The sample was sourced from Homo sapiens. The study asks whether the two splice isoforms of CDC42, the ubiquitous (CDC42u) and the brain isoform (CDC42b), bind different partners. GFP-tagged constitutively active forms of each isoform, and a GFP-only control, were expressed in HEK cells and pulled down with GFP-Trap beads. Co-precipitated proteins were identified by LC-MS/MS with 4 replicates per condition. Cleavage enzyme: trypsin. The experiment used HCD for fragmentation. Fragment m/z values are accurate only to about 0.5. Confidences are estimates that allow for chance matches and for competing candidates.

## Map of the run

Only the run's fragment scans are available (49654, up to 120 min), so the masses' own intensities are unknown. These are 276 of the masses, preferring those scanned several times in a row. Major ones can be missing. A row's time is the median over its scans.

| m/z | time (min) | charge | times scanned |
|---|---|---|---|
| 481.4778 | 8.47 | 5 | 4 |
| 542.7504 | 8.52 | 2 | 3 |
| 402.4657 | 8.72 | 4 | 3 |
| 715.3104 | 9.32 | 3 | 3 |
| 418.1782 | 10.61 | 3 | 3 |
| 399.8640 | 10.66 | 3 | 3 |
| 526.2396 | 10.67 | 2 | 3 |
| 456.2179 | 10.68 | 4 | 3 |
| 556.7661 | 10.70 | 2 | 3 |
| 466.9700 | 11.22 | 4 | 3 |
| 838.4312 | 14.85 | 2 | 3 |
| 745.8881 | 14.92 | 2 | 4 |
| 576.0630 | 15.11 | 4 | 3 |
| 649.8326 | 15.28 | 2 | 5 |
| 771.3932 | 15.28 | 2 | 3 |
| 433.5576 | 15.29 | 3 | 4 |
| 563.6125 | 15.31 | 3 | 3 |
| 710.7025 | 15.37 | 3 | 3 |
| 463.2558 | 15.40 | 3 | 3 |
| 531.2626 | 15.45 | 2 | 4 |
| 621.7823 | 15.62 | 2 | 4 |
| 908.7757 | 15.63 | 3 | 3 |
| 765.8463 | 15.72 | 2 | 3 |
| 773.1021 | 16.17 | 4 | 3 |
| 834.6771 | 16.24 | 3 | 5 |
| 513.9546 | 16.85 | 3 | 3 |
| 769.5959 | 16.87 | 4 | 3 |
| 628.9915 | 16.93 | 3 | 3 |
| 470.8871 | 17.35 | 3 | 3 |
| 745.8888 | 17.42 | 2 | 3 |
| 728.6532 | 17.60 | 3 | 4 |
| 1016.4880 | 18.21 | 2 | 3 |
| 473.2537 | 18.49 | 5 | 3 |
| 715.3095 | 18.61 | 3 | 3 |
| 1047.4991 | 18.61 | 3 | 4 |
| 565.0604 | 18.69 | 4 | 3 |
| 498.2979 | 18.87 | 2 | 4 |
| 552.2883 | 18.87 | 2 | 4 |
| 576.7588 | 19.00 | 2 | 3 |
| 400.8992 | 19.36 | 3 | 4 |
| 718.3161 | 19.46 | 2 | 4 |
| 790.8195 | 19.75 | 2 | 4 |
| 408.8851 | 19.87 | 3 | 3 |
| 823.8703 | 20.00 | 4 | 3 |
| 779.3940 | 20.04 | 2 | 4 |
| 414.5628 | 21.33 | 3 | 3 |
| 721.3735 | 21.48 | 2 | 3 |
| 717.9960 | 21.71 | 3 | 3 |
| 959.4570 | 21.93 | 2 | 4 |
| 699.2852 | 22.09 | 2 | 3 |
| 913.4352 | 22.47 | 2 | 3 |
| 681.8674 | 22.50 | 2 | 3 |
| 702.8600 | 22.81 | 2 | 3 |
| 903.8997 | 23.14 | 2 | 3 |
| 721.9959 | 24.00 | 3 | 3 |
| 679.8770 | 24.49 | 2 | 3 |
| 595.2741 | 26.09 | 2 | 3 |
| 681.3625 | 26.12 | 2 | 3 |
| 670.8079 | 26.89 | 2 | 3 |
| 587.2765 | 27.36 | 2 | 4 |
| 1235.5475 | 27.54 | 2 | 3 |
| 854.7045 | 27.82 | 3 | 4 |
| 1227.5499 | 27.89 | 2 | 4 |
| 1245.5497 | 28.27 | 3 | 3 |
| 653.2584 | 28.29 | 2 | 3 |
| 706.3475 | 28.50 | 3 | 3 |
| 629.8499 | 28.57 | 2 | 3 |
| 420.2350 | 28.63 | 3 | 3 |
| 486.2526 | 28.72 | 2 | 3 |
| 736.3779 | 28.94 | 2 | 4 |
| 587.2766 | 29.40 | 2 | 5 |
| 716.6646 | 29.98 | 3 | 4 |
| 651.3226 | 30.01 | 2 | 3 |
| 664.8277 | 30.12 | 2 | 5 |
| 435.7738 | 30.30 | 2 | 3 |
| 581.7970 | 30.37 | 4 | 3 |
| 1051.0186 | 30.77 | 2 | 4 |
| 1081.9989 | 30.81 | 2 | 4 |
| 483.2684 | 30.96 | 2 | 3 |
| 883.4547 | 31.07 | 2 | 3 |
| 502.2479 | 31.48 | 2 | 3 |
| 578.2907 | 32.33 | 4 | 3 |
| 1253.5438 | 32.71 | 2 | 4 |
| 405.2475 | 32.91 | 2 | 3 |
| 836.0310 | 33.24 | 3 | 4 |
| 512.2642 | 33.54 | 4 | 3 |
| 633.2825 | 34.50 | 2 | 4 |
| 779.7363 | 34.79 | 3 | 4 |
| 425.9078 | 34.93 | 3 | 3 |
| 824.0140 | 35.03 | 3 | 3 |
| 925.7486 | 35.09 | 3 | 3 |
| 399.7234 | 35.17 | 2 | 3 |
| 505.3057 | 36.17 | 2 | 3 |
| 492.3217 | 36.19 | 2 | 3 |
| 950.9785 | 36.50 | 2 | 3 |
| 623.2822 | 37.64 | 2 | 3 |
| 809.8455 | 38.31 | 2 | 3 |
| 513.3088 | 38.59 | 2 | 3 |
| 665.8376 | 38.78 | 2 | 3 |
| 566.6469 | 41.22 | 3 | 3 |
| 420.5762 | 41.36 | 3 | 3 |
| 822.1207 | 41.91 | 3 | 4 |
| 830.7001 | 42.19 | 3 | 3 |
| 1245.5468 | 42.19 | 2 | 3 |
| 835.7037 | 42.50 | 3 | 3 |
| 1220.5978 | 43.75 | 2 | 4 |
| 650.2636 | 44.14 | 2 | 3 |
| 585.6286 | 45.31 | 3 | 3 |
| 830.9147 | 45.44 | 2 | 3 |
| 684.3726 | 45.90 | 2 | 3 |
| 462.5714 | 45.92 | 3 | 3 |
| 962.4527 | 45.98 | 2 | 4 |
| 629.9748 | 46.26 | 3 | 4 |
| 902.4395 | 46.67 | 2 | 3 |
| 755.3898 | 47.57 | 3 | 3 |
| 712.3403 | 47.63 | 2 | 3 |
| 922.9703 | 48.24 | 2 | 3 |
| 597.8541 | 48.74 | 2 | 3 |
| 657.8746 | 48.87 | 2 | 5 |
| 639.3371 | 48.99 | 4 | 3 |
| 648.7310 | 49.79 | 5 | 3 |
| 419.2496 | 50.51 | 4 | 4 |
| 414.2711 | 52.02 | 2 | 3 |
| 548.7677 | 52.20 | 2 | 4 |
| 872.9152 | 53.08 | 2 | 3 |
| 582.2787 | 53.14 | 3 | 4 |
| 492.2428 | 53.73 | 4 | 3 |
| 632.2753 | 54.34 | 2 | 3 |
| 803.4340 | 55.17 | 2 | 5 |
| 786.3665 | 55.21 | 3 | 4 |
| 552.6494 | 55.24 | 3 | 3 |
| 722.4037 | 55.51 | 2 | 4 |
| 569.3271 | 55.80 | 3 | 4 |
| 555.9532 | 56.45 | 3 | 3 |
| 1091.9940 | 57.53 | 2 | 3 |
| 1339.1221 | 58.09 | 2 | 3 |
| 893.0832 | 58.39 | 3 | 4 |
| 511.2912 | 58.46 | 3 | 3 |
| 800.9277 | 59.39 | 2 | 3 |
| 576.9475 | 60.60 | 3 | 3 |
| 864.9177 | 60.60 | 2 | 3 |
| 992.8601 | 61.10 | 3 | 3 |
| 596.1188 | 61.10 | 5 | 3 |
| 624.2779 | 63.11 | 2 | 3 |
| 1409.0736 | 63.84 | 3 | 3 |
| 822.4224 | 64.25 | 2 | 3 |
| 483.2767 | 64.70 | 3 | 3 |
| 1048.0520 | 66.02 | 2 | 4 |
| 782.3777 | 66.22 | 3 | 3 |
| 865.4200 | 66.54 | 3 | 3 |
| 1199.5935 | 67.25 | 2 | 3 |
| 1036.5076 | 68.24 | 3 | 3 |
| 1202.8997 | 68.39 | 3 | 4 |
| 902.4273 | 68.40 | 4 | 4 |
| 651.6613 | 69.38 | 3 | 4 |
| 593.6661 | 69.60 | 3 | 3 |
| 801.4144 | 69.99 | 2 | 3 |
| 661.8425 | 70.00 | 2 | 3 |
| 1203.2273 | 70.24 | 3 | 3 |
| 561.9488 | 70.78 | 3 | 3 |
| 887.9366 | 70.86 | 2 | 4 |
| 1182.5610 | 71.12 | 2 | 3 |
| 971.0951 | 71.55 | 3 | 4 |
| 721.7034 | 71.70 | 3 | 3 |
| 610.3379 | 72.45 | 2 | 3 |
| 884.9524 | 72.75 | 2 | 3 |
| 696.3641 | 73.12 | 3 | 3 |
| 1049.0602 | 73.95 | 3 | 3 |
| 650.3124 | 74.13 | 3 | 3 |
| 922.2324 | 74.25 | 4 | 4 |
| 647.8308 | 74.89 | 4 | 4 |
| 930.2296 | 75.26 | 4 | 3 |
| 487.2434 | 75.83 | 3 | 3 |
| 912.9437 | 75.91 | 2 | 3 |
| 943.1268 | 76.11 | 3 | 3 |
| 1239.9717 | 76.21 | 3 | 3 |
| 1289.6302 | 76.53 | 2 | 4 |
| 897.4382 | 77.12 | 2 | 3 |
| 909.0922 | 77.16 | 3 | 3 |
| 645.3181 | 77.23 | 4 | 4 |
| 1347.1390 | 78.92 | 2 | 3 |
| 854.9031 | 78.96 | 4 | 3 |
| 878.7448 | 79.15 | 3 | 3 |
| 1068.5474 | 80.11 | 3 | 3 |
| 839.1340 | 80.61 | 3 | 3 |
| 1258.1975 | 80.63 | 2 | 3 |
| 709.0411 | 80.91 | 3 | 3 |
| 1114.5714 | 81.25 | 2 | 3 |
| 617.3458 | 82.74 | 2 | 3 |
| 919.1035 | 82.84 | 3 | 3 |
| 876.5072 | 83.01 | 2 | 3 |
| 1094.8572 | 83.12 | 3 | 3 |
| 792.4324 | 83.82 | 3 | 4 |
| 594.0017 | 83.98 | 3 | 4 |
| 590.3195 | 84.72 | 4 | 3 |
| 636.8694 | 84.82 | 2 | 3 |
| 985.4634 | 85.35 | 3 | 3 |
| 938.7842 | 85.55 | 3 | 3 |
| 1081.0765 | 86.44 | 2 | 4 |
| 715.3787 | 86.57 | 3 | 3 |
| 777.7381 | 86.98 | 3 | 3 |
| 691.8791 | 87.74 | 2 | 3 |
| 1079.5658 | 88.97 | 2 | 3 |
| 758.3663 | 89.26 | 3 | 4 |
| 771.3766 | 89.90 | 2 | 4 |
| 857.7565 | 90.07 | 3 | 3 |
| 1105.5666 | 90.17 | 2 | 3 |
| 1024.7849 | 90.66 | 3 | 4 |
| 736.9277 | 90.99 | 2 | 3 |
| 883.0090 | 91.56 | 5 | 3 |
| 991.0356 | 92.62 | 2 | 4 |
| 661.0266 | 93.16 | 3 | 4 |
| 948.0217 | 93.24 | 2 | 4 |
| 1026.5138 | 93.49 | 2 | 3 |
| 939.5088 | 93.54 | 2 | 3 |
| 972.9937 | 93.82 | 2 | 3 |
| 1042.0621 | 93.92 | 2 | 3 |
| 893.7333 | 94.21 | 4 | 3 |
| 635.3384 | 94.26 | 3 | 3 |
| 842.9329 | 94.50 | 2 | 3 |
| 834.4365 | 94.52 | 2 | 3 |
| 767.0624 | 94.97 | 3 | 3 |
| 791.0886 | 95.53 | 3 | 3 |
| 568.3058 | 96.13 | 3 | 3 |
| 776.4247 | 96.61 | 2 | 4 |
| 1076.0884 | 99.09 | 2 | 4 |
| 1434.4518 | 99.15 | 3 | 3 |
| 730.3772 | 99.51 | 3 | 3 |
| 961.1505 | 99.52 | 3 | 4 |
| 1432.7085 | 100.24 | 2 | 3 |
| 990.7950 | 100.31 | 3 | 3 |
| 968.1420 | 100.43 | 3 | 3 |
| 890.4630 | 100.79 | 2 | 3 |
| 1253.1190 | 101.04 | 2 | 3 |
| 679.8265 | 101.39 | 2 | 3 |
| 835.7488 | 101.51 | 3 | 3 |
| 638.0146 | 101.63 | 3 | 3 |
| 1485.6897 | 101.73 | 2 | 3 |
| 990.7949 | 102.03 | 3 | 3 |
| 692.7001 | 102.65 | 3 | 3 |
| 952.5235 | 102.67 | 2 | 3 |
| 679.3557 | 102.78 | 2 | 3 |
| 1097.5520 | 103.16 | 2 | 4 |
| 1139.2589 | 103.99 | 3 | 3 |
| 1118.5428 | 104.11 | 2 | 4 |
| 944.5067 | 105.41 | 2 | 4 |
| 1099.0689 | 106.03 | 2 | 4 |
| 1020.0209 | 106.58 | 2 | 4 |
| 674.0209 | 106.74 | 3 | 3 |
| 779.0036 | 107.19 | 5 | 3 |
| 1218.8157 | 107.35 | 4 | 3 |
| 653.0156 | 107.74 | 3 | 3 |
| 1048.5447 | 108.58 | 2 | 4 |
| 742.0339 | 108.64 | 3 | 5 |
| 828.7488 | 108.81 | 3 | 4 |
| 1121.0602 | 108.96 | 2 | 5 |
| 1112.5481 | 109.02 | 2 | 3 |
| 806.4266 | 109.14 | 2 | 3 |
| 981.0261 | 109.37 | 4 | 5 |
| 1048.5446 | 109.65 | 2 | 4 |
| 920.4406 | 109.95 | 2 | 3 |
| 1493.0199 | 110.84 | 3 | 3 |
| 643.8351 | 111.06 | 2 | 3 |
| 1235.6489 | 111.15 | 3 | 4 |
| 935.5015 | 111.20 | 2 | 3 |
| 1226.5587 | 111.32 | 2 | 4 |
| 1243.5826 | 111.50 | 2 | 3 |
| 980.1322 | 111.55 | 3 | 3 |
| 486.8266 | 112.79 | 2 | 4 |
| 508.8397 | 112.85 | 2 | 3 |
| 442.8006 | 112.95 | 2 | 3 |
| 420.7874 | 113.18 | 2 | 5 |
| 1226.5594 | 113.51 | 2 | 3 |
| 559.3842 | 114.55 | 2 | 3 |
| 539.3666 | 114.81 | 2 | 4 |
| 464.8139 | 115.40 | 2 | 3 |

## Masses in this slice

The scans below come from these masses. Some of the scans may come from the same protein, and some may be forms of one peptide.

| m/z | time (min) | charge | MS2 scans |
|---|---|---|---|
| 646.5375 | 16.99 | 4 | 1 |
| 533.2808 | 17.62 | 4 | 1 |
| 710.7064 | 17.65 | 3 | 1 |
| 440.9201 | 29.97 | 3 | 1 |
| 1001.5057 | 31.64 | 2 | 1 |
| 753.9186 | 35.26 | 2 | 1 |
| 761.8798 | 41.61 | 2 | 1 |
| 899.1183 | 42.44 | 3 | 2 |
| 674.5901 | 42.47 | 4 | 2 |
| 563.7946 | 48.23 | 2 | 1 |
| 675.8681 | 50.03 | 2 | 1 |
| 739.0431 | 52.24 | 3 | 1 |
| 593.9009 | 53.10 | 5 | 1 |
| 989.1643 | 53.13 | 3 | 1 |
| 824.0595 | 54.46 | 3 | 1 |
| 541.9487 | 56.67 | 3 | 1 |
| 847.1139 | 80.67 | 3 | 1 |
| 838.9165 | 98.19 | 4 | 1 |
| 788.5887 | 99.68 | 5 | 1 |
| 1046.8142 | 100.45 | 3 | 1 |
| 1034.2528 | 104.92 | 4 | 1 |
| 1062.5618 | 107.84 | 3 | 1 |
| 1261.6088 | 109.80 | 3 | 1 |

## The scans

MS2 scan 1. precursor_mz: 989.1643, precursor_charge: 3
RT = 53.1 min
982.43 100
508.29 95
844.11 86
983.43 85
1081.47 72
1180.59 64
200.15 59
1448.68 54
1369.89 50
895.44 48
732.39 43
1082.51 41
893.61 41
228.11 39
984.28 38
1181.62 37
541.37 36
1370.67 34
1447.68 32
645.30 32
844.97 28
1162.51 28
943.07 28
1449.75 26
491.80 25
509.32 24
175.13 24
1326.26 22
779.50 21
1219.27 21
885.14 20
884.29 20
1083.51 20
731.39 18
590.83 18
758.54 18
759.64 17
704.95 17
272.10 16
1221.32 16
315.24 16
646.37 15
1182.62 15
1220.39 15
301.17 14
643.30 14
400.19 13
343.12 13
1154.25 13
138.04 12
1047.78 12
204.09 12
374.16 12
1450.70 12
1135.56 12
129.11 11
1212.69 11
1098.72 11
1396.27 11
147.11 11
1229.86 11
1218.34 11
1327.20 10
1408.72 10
Marked peaks:
ion	m/z
y1	175.13
a2	200.15
b2	228.11
b3	315.24
a4	374.16
y8(2+)	491.80
y4	508.29
y4 M+1	509.32
y9(2+)	541.37
y10(2+)	590.83
b6	643.30
y5	645.30
y5 M+1	646.37
y12(2+)	704.95
y6	732.39
b14(2+)	779.50
b15(2+)	844.11
b16(2+)	893.61
y7	895.44
b17(2+)	943.07
y8	982.43
y18(2+)	1047.78
y9	1081.47
y9 M+1	1082.51
y20(2+) or y10-H2O	1162.51
y10	1180.59
y10 M+1	1181.62
b22(2+)	1229.86
y23(2+)	1326.26
y24(2+)	1369.89
b25(2+)	1396.27
y12	1408.72
Likeliest peptide: NLSSQLQTGRDLEDEVVVSYSHPHVR (confidence 0.99)
From: Midasin (MDN1, Q9NU22)

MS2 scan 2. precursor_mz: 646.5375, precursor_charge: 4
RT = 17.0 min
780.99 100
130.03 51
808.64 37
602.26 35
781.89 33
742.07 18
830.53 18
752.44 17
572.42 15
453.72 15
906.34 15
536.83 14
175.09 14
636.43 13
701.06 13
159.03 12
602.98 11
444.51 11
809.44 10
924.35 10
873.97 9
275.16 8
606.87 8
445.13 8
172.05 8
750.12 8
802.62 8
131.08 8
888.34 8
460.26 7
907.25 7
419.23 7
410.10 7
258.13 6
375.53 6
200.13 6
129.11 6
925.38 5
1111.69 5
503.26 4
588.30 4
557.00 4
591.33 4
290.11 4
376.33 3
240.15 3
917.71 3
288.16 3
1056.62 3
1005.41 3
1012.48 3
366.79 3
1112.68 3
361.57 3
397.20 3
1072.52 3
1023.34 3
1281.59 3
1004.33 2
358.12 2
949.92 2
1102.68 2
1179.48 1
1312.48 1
Marked peaks:
ion	m/z
imm W	159.03
y1	175.09
b2	275.16
b8-H2O(2+)	453.72
y9(2+) or b15(3+)	536.83
y10(2+)	572.42
y11(2+)	636.43
y12(2+)	701.06
b6	750.12
y13(2+)	752.44
y14(2+)	780.99
y15(2+)	830.53
y16(2+)	873.97
b8-H2O	906.34
b8-H2O M+1	907.25
y17(2+)	917.71
b8	924.35
b8 M+1	925.38
b9-H2O	1005.41
b9	1023.34
y9	1072.52
y20(2+)	1111.69
b12	1312.48
Likeliest peptide: HHSWSDSSVGCEQAPEEVSEARR (confidence 0.90)
From: Midasin (MDN1, Q9NU22)

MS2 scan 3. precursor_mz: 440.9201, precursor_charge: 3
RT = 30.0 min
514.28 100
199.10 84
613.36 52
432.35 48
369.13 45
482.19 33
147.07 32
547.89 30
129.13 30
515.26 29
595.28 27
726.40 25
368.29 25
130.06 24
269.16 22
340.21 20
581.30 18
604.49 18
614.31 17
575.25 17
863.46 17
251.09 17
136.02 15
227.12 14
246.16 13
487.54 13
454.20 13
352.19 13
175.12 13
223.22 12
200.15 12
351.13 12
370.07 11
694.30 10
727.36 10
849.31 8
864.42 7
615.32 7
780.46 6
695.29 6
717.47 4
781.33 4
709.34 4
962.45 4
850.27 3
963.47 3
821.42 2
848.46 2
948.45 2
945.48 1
Marked peaks:
ion	m/z
y1-H2O	129.13
y1	147.07
a2	199.10
b2	227.12
y2	246.16
y8(2+)	432.35
y5	514.28
y5 M+1	515.26
y10(2+)	547.89
b5	595.28
y11(2+)	604.49
y6	613.36
y6 M+1	614.31
y7-NH3	709.34
y7	726.40
y7 M+1	727.36
y8	863.46
y8 M+1	864.42
Likeliest peptide: LICQHIVPGNVK (confidence 0.90)
From: Midasin (MDN1, Q9NU22)

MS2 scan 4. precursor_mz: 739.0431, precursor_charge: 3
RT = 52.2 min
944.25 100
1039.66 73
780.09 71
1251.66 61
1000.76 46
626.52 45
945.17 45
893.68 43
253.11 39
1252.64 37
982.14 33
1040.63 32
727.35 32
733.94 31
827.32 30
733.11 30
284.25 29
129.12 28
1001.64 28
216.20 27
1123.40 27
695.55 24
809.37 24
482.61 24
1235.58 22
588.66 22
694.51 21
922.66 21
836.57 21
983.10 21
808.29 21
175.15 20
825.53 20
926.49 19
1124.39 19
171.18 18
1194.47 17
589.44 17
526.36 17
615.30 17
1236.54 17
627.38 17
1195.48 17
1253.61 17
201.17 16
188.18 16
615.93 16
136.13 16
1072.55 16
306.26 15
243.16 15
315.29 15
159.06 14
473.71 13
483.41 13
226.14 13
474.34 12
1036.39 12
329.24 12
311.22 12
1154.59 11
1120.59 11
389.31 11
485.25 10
Marked peaks:
ion	m/z
y1	175.15
b2	253.11
y3	389.31
b9(2+)	482.61
y4	526.36
b11(2+) or y16(3+)	588.66
y11(2+)	626.52
parent-H2O(3+)	733.11
b15-H2O(2+)	780.09
b8-H2O	809.37
y7	825.53
b8	827.32
b16-H2O(2+)	836.57
y8	926.49
y18(2+)	982.14
y9	1039.66
y9 M+1	1040.63
y10	1154.59
y11	1251.66
y11 M+1	1252.64
Likeliest peptide: HDEASSLSHPDLTSVIHLTR (confidence 0.99)
From: Midasin (MDN1, Q9NU22)

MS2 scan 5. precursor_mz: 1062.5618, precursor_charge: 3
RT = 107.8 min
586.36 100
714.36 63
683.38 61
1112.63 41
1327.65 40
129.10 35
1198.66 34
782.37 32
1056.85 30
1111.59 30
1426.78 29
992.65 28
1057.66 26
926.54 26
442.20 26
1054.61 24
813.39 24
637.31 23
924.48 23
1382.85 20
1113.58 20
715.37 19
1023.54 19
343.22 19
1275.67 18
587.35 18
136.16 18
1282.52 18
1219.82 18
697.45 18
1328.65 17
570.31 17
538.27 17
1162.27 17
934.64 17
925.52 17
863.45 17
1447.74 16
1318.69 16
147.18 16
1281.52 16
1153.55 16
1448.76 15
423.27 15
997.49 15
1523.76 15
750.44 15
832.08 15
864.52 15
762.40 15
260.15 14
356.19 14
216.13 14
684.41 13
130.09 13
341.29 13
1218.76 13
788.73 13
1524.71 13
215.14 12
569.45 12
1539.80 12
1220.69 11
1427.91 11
Marked peaks:
ion	m/z
y1-H2O	129.10
imm Y	136.16
y1	147.18
y2	260.15
y3	423.27
y4	538.27
y5	637.31
y6	750.44
b12(2+)	762.40
y13(2+)	788.73
y14(2+)	832.08
y7	863.45
b7	924.48
b7 M+1	925.52
b15(2+)	934.64
b8	1023.54
parent-H2O(3+)	1056.85
b18(2+)	1112.63
b19(2+)	1162.27
b20(2+)	1218.76
b10	1281.52
y11	1318.69
y12	1447.74
y12 M+1	1448.76
b12	1523.76
b12 M+1	1524.71
Likeliest peptide: NRFTELYVEELESKEDLQVLIVDYLK (confidence 0.99)
From: Midasin (MDN1, Q9NU22)

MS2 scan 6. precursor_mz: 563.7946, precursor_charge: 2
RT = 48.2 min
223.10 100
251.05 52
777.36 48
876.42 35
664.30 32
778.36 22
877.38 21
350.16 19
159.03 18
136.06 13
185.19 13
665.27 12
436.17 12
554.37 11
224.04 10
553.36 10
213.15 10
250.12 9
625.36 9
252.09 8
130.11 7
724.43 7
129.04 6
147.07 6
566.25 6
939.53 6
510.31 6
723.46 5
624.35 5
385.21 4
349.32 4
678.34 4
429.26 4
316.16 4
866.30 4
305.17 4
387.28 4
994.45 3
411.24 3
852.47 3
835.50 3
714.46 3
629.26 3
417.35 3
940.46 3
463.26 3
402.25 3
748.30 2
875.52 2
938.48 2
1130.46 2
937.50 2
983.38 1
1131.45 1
Marked peaks:
ion	m/z
y1-H2O	129.04
y1-NH3	130.11
imm Y	136.06
y1	147.07
a2	223.10
y2	250.12
b2	251.05
b3	350.16
y4	436.17
b4	463.26
y6	664.30
y6 M+1	665.27
y7	777.36
b7	778.36
y8	876.42
Likeliest peptide: SYVLVESVCK (confidence 0.90)
From: Midasin (MDN1, Q9NU22)

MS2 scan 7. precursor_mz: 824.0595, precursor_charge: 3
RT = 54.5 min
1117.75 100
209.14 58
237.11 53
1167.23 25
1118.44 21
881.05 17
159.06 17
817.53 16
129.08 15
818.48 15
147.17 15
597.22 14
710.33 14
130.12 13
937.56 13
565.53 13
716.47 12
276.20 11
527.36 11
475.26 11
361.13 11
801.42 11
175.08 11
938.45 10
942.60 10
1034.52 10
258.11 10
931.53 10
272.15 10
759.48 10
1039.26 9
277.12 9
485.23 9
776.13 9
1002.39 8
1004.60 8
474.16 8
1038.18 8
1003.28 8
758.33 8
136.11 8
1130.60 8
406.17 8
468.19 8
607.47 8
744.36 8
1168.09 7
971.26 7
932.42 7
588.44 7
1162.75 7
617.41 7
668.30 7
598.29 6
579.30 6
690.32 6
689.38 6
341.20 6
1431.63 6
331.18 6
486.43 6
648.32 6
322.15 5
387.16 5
Marked peaks:
ion	m/z
y1-H2O	129.08
y1	147.17
imm W	159.06
a2	209.14
b2	237.11
y2-H2O	258.11
y2	276.20
b3-H2O	322.15
y3-NH3	387.16
b4	468.19
y4	475.26
b5-H2O	579.30
y5	588.44
b5	597.22
b5 M+1	598.29
y16(3+)	668.30
b6	710.33
y11(2+)	716.47
y6	744.36
y14(2+)	881.05
y15(2+)	937.56
y16(2+)	1002.39
y18(2+)	1117.75
y9	1130.60
b19(2+)	1162.75
y19(2+)	1167.23
y11	1431.63
Likeliest peptide: HVCQEIISEWDEQERIAQEK (confidence 0.90)
From: Midasin (MDN1, Q9NU22)

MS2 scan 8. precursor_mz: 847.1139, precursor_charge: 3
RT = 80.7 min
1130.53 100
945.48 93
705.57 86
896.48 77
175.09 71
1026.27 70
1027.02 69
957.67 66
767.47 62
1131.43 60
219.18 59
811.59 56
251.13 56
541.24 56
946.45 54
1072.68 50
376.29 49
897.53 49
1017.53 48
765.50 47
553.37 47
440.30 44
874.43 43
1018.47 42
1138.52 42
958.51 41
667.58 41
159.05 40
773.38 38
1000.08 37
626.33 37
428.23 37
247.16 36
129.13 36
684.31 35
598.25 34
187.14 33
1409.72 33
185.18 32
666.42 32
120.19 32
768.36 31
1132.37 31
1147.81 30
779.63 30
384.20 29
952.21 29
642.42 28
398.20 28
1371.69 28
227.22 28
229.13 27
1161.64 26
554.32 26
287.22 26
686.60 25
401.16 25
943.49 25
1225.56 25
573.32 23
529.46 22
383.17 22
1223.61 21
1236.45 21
Marked peaks:
ion	m/z
imm F	120.19
y1	175.09
a2	219.18
b2-H2O	229.13
b2	247.16
b3	376.29
y6(2+)	384.20
y3	440.30
y4	553.37
b5	626.33
y5	666.42
y12(2+)	705.57
y6	767.47
y6 M+1	768.36
b6	773.38
y7	896.48
y7 M+1	897.53
y16(2+)	957.67
b8	1017.53
y17(2+)	1026.27
b9	1130.53
b9 M+1	1131.43
y9	1138.52
y10	1225.56
y12	1409.72
Likeliest peptide: FVELHFDELPSSELETILHKR (confidence 0.99)
From: Midasin (MDN1, Q9NU22)

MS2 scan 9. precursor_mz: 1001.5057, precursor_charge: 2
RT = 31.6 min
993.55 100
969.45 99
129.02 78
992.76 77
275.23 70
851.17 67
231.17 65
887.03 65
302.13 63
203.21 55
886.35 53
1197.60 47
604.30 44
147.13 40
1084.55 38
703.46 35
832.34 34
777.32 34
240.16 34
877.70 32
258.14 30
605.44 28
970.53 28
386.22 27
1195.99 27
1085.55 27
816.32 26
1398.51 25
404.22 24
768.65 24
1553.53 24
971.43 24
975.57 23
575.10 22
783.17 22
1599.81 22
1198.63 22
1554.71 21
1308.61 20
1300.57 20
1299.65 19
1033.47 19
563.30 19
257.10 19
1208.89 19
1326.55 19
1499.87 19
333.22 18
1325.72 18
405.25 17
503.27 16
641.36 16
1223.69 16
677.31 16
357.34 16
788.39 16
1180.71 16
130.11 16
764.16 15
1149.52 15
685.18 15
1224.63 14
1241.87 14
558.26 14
Marked peaks:
ion	m/z
y1-H2O	129.02
y1	147.13
a2	203.21
b2	231.17
y2-H2O	257.10
y2-NH3	258.14
y2	275.23
b3	302.13
y3-H2O	386.22
y3	404.22
y4	503.27
b5	563.30
y5	604.30
b6	677.31
y6	703.46
y13(2+) or a7	777.32
b7-NH3	788.39
y7	832.34
y14(2+)	851.17
y15(2+)	886.35
y8	969.45
y8 M+1	970.53
parent-H2O(2+)	992.76
b9	1033.47
y9	1084.55
y9 M+1	1085.55
y10	1197.60
y10 M+1	1198.63
b11	1299.65
y11-NH3	1308.61
y11	1325.72
b12	1398.51
Likeliest peptide: MVAFNNQIDHEVTVEKK (confidence 0.99)
From: Midasin (MDN1, Q9NU22)

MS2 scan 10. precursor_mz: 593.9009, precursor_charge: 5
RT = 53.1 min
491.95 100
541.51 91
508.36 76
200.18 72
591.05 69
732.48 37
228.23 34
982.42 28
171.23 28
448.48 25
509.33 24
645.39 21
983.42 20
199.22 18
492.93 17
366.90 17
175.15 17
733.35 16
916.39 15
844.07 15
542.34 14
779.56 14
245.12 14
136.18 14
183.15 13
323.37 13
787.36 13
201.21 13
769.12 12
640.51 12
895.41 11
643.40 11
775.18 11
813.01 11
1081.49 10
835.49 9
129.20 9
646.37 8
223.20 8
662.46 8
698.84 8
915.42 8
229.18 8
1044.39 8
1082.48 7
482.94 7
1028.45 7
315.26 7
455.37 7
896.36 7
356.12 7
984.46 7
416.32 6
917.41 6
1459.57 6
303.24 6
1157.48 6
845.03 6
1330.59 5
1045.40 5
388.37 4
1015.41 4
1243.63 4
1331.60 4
Same neutral mass as scan 1, in a different charge state and at about the same time. Shared peaks include scan 1's y4, y5, y6, y7, y8, y8(2+), y9 and y9(2+).
Marked peaks:
ion	m/z
imm Y	136.18
y1	175.15
a2	200.18
b2	228.23
b3	315.26
y5(2+)	323.37
y6(2+)	366.90
y7(2+)	448.48
y8(2+)	491.95
y4	508.36
y4 M+1	509.33
y9(2+)	541.51
y11(2+)	640.51
b6	643.40
y5	645.39
y5 M+1	646.37
y18(3+)	698.84
y6	732.48
y6 M+1	733.35
y20(3+)	775.18
b14(2+)	779.56
y21(3+)	813.01
b15(2+)	844.07
y7	895.41
y7 M+1	896.36
y8	982.42
y8 M+1	983.42
y9	1081.49
y9 M+1	1082.48
Likeliest peptide: NLSSQLQTGRDLEDEVVVSYSHPHVR (confidence 0.99)
From: Midasin (MDN1, Q9NU22)

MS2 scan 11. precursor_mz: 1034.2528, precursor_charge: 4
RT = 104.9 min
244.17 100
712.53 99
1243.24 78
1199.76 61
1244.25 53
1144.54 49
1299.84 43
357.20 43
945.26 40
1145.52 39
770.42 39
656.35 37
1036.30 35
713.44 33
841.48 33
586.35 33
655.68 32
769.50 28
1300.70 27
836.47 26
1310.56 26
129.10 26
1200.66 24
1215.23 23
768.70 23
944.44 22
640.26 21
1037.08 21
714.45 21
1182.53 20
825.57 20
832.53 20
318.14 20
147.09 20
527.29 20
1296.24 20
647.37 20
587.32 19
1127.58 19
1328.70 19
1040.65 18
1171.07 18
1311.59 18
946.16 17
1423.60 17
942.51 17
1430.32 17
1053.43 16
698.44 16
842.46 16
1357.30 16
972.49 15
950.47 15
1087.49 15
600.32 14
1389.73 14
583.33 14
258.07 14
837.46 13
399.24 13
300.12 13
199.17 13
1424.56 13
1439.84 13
Marked peaks:
ion	m/z
a1 or y1-H2O	129.10
y1	147.09
y2	244.17
y3	357.20
b8(2+)	527.29
b10(2+)	655.68
b11(2+)	712.53
y6	713.44
y7	770.42
b13(2+)	825.57
b6	836.47
b6 M+1	837.46
y8	841.48
y8 M+1	842.46
y27(3+)	942.51
b7	950.47
y9	972.49
b18(2+)	1040.65
b8	1053.43
y10	1087.49
y21(2+) or y11-NH3	1127.58
y11	1144.54
y11 M+1	1145.52
y22(2+)	1171.07
b9	1182.53
y24(2+)	1243.24
b22(2+)	1296.24
y25(2+)	1299.84
b10	1310.56
b10 M+1	1311.59
b11	1423.60
b11 M+1	1424.56
b25-H2O(2+)	1430.32
Likeliest peptide: RQEYMQNCEQLLLGSSQAFQHVGQTLGDMAGQEVLPK (confidence 0.90)
From: Midasin (MDN1, Q9NU22)

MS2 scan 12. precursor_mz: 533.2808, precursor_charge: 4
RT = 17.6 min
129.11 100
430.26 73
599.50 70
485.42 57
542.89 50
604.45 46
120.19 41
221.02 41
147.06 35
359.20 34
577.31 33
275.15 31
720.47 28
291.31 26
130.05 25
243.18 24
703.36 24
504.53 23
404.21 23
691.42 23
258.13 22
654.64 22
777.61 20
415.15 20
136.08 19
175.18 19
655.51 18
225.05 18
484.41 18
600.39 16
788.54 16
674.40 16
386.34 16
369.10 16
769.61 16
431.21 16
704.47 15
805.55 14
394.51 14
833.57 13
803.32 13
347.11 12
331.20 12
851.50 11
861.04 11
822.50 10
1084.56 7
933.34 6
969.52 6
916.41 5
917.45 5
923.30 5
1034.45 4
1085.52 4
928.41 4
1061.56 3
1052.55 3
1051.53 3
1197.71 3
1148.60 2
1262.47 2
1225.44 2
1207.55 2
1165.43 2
Against scan 9, this peptide measures about 128.10 Da heavier. Recurring here: scan 9's y1, y2, y3, y5, y6, y8, y9 and y10. Shifted by that mass: scan 9's b2 to 359.20 (b3 here), b3 to 430.26 (b4 here), b5 to 691.42 (b6 here).
Marked peaks:
ion	m/z
imm F	120.19
y1-H2O	129.11
y1	147.06
b2-NH3 or y4-H2O(2+)	243.18
y2-NH3	258.13
y2	275.15
a3	331.20
b3	359.20
y3	404.21
b4	430.26
b4 M+1	431.21
y8(2+)	485.42
y9(2+)	542.89
b5	577.31
y10(2+)	599.50
y5	604.45
b6-NH3	674.40
b6	691.42
y6	703.36
y12(2+)	720.47
y13(2+)	777.61
b14-H2O(2+) or b7	805.55
b8-NH3	916.41
b16(2+)	928.41
b8	933.34
y8	969.52
y9	1084.56
y9 M+1	1085.52
y10	1197.71
Likeliest peptide: KMVAFNNQIDHEVTVEKK (confidence 0.99)
From: Midasin (MDN1, Q9NU22)

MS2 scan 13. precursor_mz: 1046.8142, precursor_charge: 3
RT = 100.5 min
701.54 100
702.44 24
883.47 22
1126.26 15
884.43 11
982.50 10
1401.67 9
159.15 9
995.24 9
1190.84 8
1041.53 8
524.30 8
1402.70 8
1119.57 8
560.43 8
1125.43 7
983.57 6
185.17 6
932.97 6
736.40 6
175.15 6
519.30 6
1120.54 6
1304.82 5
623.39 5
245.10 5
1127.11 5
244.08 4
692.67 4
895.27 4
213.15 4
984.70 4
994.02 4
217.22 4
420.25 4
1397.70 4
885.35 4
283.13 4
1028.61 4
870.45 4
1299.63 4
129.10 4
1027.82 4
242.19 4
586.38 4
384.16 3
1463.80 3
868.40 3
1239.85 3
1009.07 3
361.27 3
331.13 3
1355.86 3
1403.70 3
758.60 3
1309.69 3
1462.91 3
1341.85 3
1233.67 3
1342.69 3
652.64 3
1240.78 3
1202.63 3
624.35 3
Marked peaks:
ion	m/z
imm W	159.15
y1	175.15
y3	361.27
y4	524.30
y5	623.39
y12(2+)	701.54
y6	736.40
y7	883.47
y7 M+1	884.43
y8	982.50
y8 M+1	983.57
y9	1119.57
y9 M+1	1120.54
b10	1202.63
b11	1299.63
y12	1401.67
y12 M+1	1402.70
Likeliest peptide: WCQLM[+15.9949]LVD[-18.0106]QSPGCYDPGQHVFLVYGER (confidence 0.15); alternatively WCQLM[+15.9949]LVDQS[-18.0106]PGCYDPGQHVFLVYGER (confidence 0.15); alternatively WCQLM[+15.9949]LVDQSPGCYD[-18.0106]PGQHVFLVYGER (confidence 0.05); alternatively something else (confidence 0.65)
The fragments leave the site open.
From: Midasin (MDN1, Q9NU22), if the peptide is right

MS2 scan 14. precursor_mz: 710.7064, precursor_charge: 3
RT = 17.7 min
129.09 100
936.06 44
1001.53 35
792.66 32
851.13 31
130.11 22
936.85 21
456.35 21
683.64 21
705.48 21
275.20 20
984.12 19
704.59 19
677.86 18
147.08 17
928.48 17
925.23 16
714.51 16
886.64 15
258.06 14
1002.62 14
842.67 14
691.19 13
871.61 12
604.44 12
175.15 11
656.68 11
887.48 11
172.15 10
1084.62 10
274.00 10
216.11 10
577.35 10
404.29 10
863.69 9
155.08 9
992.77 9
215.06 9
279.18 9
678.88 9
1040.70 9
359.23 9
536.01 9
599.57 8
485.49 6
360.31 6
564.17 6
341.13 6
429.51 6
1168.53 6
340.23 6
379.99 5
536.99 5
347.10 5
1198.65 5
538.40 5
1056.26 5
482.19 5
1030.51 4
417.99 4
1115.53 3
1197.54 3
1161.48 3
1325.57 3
The same neutral mass as scan 12, at another charge and at about the same time. The peaks in common include scan 12's b16(2+), y1, y2, y3, y5, y9, y10 and y10(2+).
Marked peaks:
ion	m/z
y1-H2O	129.09
y1	147.08
b4(2+)	216.11
y2	275.20
b3-H2O	341.13
b3	359.23
y3	404.29
b5	577.35
y10(2+)	599.57
y5	604.44
b6	691.19
b12-H2O(2+)	705.48
b12(2+)	714.51
y14(2+)	851.13
y15(2+)	886.64
b16(2+)	928.48
y16(2+)	936.06
b17(2+) or y17-H2O(2+)	992.77
y17(2+)	1001.53
y9	1084.62
b10	1161.48
y10	1197.54
y11	1325.57
Likeliest peptide: KMVAFNNQIDHEVTVEKK (confidence 0.99)
From: Midasin (MDN1, Q9NU22)

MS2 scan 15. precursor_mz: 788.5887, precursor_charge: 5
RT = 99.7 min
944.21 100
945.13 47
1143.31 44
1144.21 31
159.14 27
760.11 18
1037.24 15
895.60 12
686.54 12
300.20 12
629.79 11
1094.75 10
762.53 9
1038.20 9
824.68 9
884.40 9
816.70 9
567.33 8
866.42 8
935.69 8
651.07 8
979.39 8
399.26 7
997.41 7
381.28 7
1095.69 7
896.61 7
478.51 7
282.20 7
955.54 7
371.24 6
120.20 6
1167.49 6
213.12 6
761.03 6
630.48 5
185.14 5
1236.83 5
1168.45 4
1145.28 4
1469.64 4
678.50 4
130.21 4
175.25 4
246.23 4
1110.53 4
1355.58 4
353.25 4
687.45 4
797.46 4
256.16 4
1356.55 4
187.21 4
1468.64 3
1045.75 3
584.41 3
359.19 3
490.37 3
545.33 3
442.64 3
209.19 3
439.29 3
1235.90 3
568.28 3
Marked peaks:
ion	m/z
imm F	120.20
imm W	159.14
y1	175.25
b2	209.19
b7(2+)	399.26
b4	439.29
b8(2+)	442.64
y8(2+)	478.51
b11(2+)	584.41
y11(2+)	651.07
b13(2+)	678.50
y12(2+)	686.54
y13(2+)	760.11
y21(3+)	762.53
b7	797.46
y14(2+)	816.70
y22(3+)	824.68
b8-H2O	866.42
b8	884.40
y16(2+)	895.60
y17(2+) or y26(3+)	944.21
y8	955.54
b9-H2O	979.39
b9	997.41
y19(2+)	1037.24
y20(2+)	1094.75
b10	1110.53
y21(2+)	1143.31
b11	1167.49
b11 M+1	1168.45
b13	1355.58
b13 M+1	1356.55
b14	1468.64
Likeliest peptide: AHETWGDSILGMGLWPDSVPSALFATEDSHLSTVRR (confidence 0.99)
From: Midasin (MDN1, Q9NU22)

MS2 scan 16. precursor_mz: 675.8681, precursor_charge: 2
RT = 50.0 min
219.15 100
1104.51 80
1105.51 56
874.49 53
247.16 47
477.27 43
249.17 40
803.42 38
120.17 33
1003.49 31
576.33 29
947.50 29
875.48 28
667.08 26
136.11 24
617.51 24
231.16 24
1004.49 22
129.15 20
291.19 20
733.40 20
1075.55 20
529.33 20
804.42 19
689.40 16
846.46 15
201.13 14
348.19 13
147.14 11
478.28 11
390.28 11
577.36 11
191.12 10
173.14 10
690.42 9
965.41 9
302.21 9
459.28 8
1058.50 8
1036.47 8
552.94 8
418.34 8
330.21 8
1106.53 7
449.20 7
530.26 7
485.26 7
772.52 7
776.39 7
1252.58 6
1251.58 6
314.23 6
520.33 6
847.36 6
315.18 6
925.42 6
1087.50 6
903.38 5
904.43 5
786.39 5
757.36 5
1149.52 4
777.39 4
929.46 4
Marked peaks:
ion	m/z
imm F	120.17
y1-H2O	129.15
y1	147.14
a2	219.15
b2	247.16
y3	291.19
b3-H2O	330.21
b3	348.19
y4	390.28
a4	449.20
y5-H2O or b4-H2O	459.28
y5 or b4	477.27
a5	520.33
y11(2+)	552.94
y6	576.33
y6 M+1	577.36
y12-H2O(2+)	617.51
parent-H2O(2+)	667.08
y7	689.40
y7 M+1	690.42
b7-H2O	757.36
y8-NH3	786.39
y8	803.42
y8 M+1	804.42
a8	846.46
y9	874.49
y9 M+1	875.48
y10	1003.49
y10 M+1	1004.49
y11-NH3	1087.50
y11	1104.51
y11 M+1	1105.51
y12	1251.58
Likeliest peptide: VFTEANLVSVGSK (confidence 0.99)
From: Midasin (MDN1, Q9NU22)

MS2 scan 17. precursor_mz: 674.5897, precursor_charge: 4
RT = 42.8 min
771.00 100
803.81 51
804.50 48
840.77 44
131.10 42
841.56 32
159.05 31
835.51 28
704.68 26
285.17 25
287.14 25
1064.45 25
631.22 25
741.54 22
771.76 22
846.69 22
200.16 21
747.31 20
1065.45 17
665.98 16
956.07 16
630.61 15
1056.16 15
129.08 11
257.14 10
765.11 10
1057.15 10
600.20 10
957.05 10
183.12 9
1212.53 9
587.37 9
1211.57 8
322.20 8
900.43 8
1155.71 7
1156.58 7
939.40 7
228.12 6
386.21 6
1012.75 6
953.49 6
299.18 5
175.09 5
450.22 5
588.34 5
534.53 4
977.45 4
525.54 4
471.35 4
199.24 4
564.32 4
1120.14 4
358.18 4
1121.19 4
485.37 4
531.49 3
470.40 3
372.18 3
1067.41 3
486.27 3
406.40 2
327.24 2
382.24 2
Marked peaks:
ion	m/z
a2	131.10
y1	175.09
b3	287.14
y2	322.20
a4	358.18
b4	386.21
y6(2+)	406.40
y3	450.22
y7(2+)	470.40
y11(3+)	471.35
y8(2+)	534.53
y4	587.37
y14(3+)	600.20
y17(3+)	704.68
y18(3+)	747.31
y12(2+) or y19(3+)	771.00
y20(3+)	803.81
y13(2+)	835.51
y21(3+)	846.69
y7	939.40
y15(2+)	956.07
b18-H2O(2+)	977.45
y16(2+)	1012.75
y17(2+)	1056.16
y8	1067.41
y18(2+)	1120.14
Likeliest peptide: SAQVAQSLLKEEASWQQSHHQFR (confidence 0.99)
From: Midasin (MDN1, Q9NU22)

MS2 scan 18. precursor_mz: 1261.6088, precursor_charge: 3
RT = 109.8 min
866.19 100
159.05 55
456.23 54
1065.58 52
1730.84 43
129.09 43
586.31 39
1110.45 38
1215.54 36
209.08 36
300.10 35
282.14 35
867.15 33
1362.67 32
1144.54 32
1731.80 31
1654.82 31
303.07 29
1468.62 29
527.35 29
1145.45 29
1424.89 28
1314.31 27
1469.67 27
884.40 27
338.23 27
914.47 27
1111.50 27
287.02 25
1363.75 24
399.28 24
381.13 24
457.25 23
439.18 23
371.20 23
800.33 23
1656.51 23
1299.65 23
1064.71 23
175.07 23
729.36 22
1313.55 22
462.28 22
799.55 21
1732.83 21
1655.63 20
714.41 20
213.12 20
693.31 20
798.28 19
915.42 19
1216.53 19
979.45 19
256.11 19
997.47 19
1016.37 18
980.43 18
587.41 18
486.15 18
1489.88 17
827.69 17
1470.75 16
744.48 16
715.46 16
Relative to scan 15, the neutral mass is about 156.10 Da lighter. Recurring here: scan 15's b2, b4, b7(2+), b8, b9, b10, b14 and y1. Shifted by that mass, divided by the ion's charge: scan 15's y8 to 799.55 (y7 here), y20(2+) to 1016.37 (y19(2+) here).
Marked peaks:
ion	m/z
imm W	159.05
y1	175.07
b2	209.08
y2-H2O	256.11
b3	338.23
b7(2+)	399.28
b4	439.18
y4	462.28
y7	799.55
b8	884.40
y8	914.47
b9-H2O	979.45
b9	997.47
y19(2+)	1016.37
b10	1110.45
b10 M+1	1111.50
y10	1144.54
y10 M+1	1145.45
y11	1215.54
y11 M+1	1216.53
y24-H2O(2+)	1299.65
y12	1362.67
y12 M+1	1363.75
b14	1468.62
b14 M+1	1469.67
b15	1654.82
b15 M+1	1655.63
y16	1730.84
y16 M+1	1731.80
Likeliest peptide: AHETWGDSILGMGLWPDSVPSALFATEDSHLSTVR (confidence 0.99)
From: Midasin (MDN1, Q9NU22)

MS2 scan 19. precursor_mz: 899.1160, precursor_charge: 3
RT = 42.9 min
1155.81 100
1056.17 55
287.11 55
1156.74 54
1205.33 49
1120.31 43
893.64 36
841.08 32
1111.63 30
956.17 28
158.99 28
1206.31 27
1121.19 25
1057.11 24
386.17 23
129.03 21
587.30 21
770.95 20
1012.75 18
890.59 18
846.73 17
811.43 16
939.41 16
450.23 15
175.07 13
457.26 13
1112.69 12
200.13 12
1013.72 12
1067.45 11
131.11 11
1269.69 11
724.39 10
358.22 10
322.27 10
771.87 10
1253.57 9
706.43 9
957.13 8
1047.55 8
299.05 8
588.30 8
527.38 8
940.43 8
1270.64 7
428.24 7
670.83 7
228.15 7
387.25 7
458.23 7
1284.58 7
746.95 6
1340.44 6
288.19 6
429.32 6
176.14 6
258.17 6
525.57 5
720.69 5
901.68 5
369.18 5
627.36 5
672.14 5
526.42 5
Same neutral mass as scan 17, in a different charge state and at about the same time. The peaks in common include that scan's y4, y7, y8, y15(2+), y16(2+), y17(2+), y18(2+) and y21(3+).
Marked peaks:
ion	m/z
a2	131.11
y1	175.07
b3	287.11
y2	322.27
a4	358.22
b4-NH3	369.18
b4	386.17
b4 M+1	387.25
y3	450.23
b5	457.26
y4	587.30
y4 M+1	588.30
y9(2+)	627.36
y10(2+)	670.83
y11(2+)	706.43
y5	724.39
y12(2+) or y19(3+)	770.95
y6	811.43
b22(3+)	841.08
y21(3+)	846.73
y14-H2O(2+)	890.59
y7	939.41
y7 M+1	940.43
y15(2+)	956.17
y16(2+)	1012.75
y17(2+)	1056.17
y8	1067.45
y18(2+)	1120.31
y19(2+)	1155.81
y20(2+)	1205.33
y9	1253.57
b12	1284.58
Likeliest peptide: SAQVAQSLLKEEASWQQSHHQFR (confidence 0.99)
From: Midasin (MDN1, Q9NU22)

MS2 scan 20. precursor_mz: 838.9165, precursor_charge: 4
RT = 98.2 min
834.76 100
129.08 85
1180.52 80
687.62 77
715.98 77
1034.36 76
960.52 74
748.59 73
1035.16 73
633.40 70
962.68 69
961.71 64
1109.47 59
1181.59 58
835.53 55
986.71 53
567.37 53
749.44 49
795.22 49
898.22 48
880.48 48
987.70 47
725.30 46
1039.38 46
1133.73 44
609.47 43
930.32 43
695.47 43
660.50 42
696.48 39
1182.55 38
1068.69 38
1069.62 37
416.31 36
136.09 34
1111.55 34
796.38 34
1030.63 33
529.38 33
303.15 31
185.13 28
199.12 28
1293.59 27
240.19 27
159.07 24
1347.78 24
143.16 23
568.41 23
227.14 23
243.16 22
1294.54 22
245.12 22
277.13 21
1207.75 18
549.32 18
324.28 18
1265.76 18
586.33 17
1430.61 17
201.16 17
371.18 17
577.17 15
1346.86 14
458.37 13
Marked peaks:
ion	m/z
imm Y	136.09
imm W	159.07
y3	303.15
y4	416.31
y5	529.38
b10(2+)	609.47
b5	633.40
y6	660.50
b16(3+)	687.62
y13(2+)	715.98
b17(3+)	725.30
b12(2+)	748.59
parent-H2O(4+)	834.76
y8	880.48
b14(2+)	898.22
b8	960.52
b16(2+)	1030.63
y18(2+)	1068.69
y10	1109.47
y11	1180.52
y11 M+1	1181.59
b21(2+)	1265.76
y12	1293.59
y12 M+1	1294.54
y13	1430.61
Likeliest peptide: YRLAEPTEKEYDWLQHLANDGYMLLAGR (confidence 0.99)
From: Midasin (MDN1, Q9NU22)

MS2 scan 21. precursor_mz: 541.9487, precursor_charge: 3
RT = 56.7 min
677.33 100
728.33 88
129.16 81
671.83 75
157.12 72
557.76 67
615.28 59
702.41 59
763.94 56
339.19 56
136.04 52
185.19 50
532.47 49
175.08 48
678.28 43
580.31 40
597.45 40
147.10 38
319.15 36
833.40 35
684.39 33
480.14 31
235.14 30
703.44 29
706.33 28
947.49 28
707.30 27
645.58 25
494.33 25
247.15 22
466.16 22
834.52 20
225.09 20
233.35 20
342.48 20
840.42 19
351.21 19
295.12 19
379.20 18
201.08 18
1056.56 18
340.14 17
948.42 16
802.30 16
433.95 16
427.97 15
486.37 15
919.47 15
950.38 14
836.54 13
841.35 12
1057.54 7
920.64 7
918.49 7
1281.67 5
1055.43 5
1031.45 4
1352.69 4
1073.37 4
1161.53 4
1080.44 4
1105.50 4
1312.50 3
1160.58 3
Marked peaks:
ion	m/z
y1-H2O	129.16
y1	147.10
y7(2+)	339.19
y3	351.21
y4	466.16
y6	580.31
y7	677.33
y7 M+1	678.28
b6-H2O	684.39
b6	702.41
b6 M+1	703.44
b7	833.40
b7 M+1	834.52
b8	947.49
b8 M+1	948.42
Likeliest peptide: FRILATMNPGGDFGK (confidence 0.95)
From: Midasin (MDN1, Q9NU22)

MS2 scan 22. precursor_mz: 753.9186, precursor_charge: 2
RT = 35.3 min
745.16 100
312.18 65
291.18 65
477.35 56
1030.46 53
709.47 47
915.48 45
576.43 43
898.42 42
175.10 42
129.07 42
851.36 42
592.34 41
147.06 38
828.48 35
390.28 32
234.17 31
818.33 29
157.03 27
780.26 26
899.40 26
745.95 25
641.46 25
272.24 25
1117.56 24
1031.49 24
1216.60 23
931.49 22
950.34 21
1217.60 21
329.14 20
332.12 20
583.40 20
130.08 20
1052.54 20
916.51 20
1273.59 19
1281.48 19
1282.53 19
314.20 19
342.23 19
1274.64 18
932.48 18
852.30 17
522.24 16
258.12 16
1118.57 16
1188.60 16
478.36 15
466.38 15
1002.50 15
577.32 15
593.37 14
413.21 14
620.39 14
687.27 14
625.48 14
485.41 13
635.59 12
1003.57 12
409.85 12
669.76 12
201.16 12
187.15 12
Relative to scan 16, the neutral mass is about 156.10 Da heavier. Shared peaks include that scan's y1, y3, y4 and y6.
Marked peaks:
ion	m/z
a1 or y1-H2O	129.07
y1	147.06
y2	234.17
y3	291.18
y4	390.28
b7(2+)	409.85
b8(2+)	466.38
y5	477.35
y5 M+1	478.36
y6	576.43
y6 M+1	577.32
b6-NH3	687.27
parent-H2O(2+)	745.16
b7	818.33
b8	931.49
b9	1030.46
b9 M+1	1031.49
b10	1117.56
b10 M+1	1118.57
b11	1216.60
b11 M+1	1217.60
b12	1273.59
b12 M+1	1274.64
Likeliest peptide: RVFTEANLVSVGSK (confidence 0.99)
From: Midasin (MDN1, Q9NU22)

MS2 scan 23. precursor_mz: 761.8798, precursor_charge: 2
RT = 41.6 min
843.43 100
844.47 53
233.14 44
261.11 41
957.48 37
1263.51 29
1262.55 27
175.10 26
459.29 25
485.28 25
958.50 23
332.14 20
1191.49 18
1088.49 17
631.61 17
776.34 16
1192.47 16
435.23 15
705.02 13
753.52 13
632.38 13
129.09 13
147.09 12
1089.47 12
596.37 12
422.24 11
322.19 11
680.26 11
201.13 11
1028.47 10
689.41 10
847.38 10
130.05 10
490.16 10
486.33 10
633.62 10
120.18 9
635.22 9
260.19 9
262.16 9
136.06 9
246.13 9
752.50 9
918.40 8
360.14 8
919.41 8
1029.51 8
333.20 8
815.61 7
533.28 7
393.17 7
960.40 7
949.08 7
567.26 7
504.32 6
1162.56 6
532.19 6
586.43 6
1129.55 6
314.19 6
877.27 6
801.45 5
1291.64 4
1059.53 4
Marked peaks:
ion	m/z
imm F	120.18
y1	175.10
a2	233.14
b2	261.11
b3-H2O	314.19
b3	332.14
y3	360.14
y8(2+)	422.24
b4	435.23
y4	459.29
y11(2+)	596.37
b6	680.26
y8	843.43
y8 M+1	844.47
y9	957.48
y9 M+1	958.50
y10	1088.49
y10 M+1	1089.47
y11	1191.49
y11 M+1	1192.47
y12	1262.55
Likeliest peptide: LFACMNPATDVGKR (confidence 0.90)
From: Midasin (MDN1, Q9NU22)

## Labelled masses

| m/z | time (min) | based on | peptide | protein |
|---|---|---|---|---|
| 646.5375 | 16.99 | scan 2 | HHSWSDSSVGCEQAPEEVSEARR | MDN1 |
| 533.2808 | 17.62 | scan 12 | KMVAFNNQIDHEVTVEKK | MDN1 |
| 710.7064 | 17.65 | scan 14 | KMVAFNNQIDHEVTVEKK | MDN1 |
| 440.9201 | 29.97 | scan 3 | LICQHIVPGNVK | MDN1 |
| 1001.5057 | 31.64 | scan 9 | MVAFNNQIDHEVTVEKK | MDN1 |
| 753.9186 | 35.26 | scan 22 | RVFTEANLVSVGSK | MDN1 |
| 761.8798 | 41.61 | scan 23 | LFACMNPATDVGKR | MDN1 |
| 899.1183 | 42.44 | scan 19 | SAQVAQSLLKEEASWQQSHHQFR | MDN1 |
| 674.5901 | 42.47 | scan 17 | SAQVAQSLLKEEASWQQSHHQFR | MDN1 |
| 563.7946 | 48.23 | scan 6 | SYVLVESVCK | MDN1 |
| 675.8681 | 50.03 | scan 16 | VFTEANLVSVGSK | MDN1 |
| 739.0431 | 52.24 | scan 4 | HDEASSLSHPDLTSVIHLTR | MDN1 |
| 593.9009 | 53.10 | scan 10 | NLSSQLQTGRDLEDEVVVSYSHPHVR | MDN1 |
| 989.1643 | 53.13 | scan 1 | NLSSQLQTGRDLEDEVVVSYSHPHVR | MDN1 |
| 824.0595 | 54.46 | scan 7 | HVCQEIISEWDEQERIAQEK | MDN1 |
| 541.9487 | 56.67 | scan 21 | FRILATMNPGGDFGK | MDN1 |
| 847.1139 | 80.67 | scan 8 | FVELHFDELPSSELETILHKR | MDN1 |
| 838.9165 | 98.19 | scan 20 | YRLAEPTEKEYDWLQHLANDGYMLLAGR | MDN1 |
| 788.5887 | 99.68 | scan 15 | AHETWGDSILGMGLWPDSVPSALFATEDSHLSTVRR | MDN1 |
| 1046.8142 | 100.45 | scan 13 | WCQLM[+15.9949]LVD[-18.0106]QSPGCYDPGQHVFLVYGER (only a guess) | MDN1, if the peptide is right |
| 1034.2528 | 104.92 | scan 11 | RQEYMQNCEQLLLGSSQAFQHVGQTLGDMAGQEVLPK | MDN1 |
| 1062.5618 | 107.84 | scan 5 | NRFTELYVEELESKEDLQVLIVDYLK | MDN1 |
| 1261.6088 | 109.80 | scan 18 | AHETWGDSILGMGLWPDSVPSALFATEDSHLSTVR | MDN1 |

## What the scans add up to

- Scans 1, 2, 3, 4, 5, 6, 7, 8, 9, 10, 11, 12, 14, 15, 16, 17, 18, 19, 20, 21, 22 and 23: 19 peptides of Midasin (MDN1, Q9NU22). These scans cover residues 301-310, 511-533, 879-892, 900-925, 1009-1020, 1215-1235, 1282-1309, 1515-1529, 1919-1936, 2421-2456, 2643-2656, 2907-2926, 3155-3191, 3269-3294, 3361-3383 and 3526-3545 of its 5596 residues. Scan 13 may belong here too.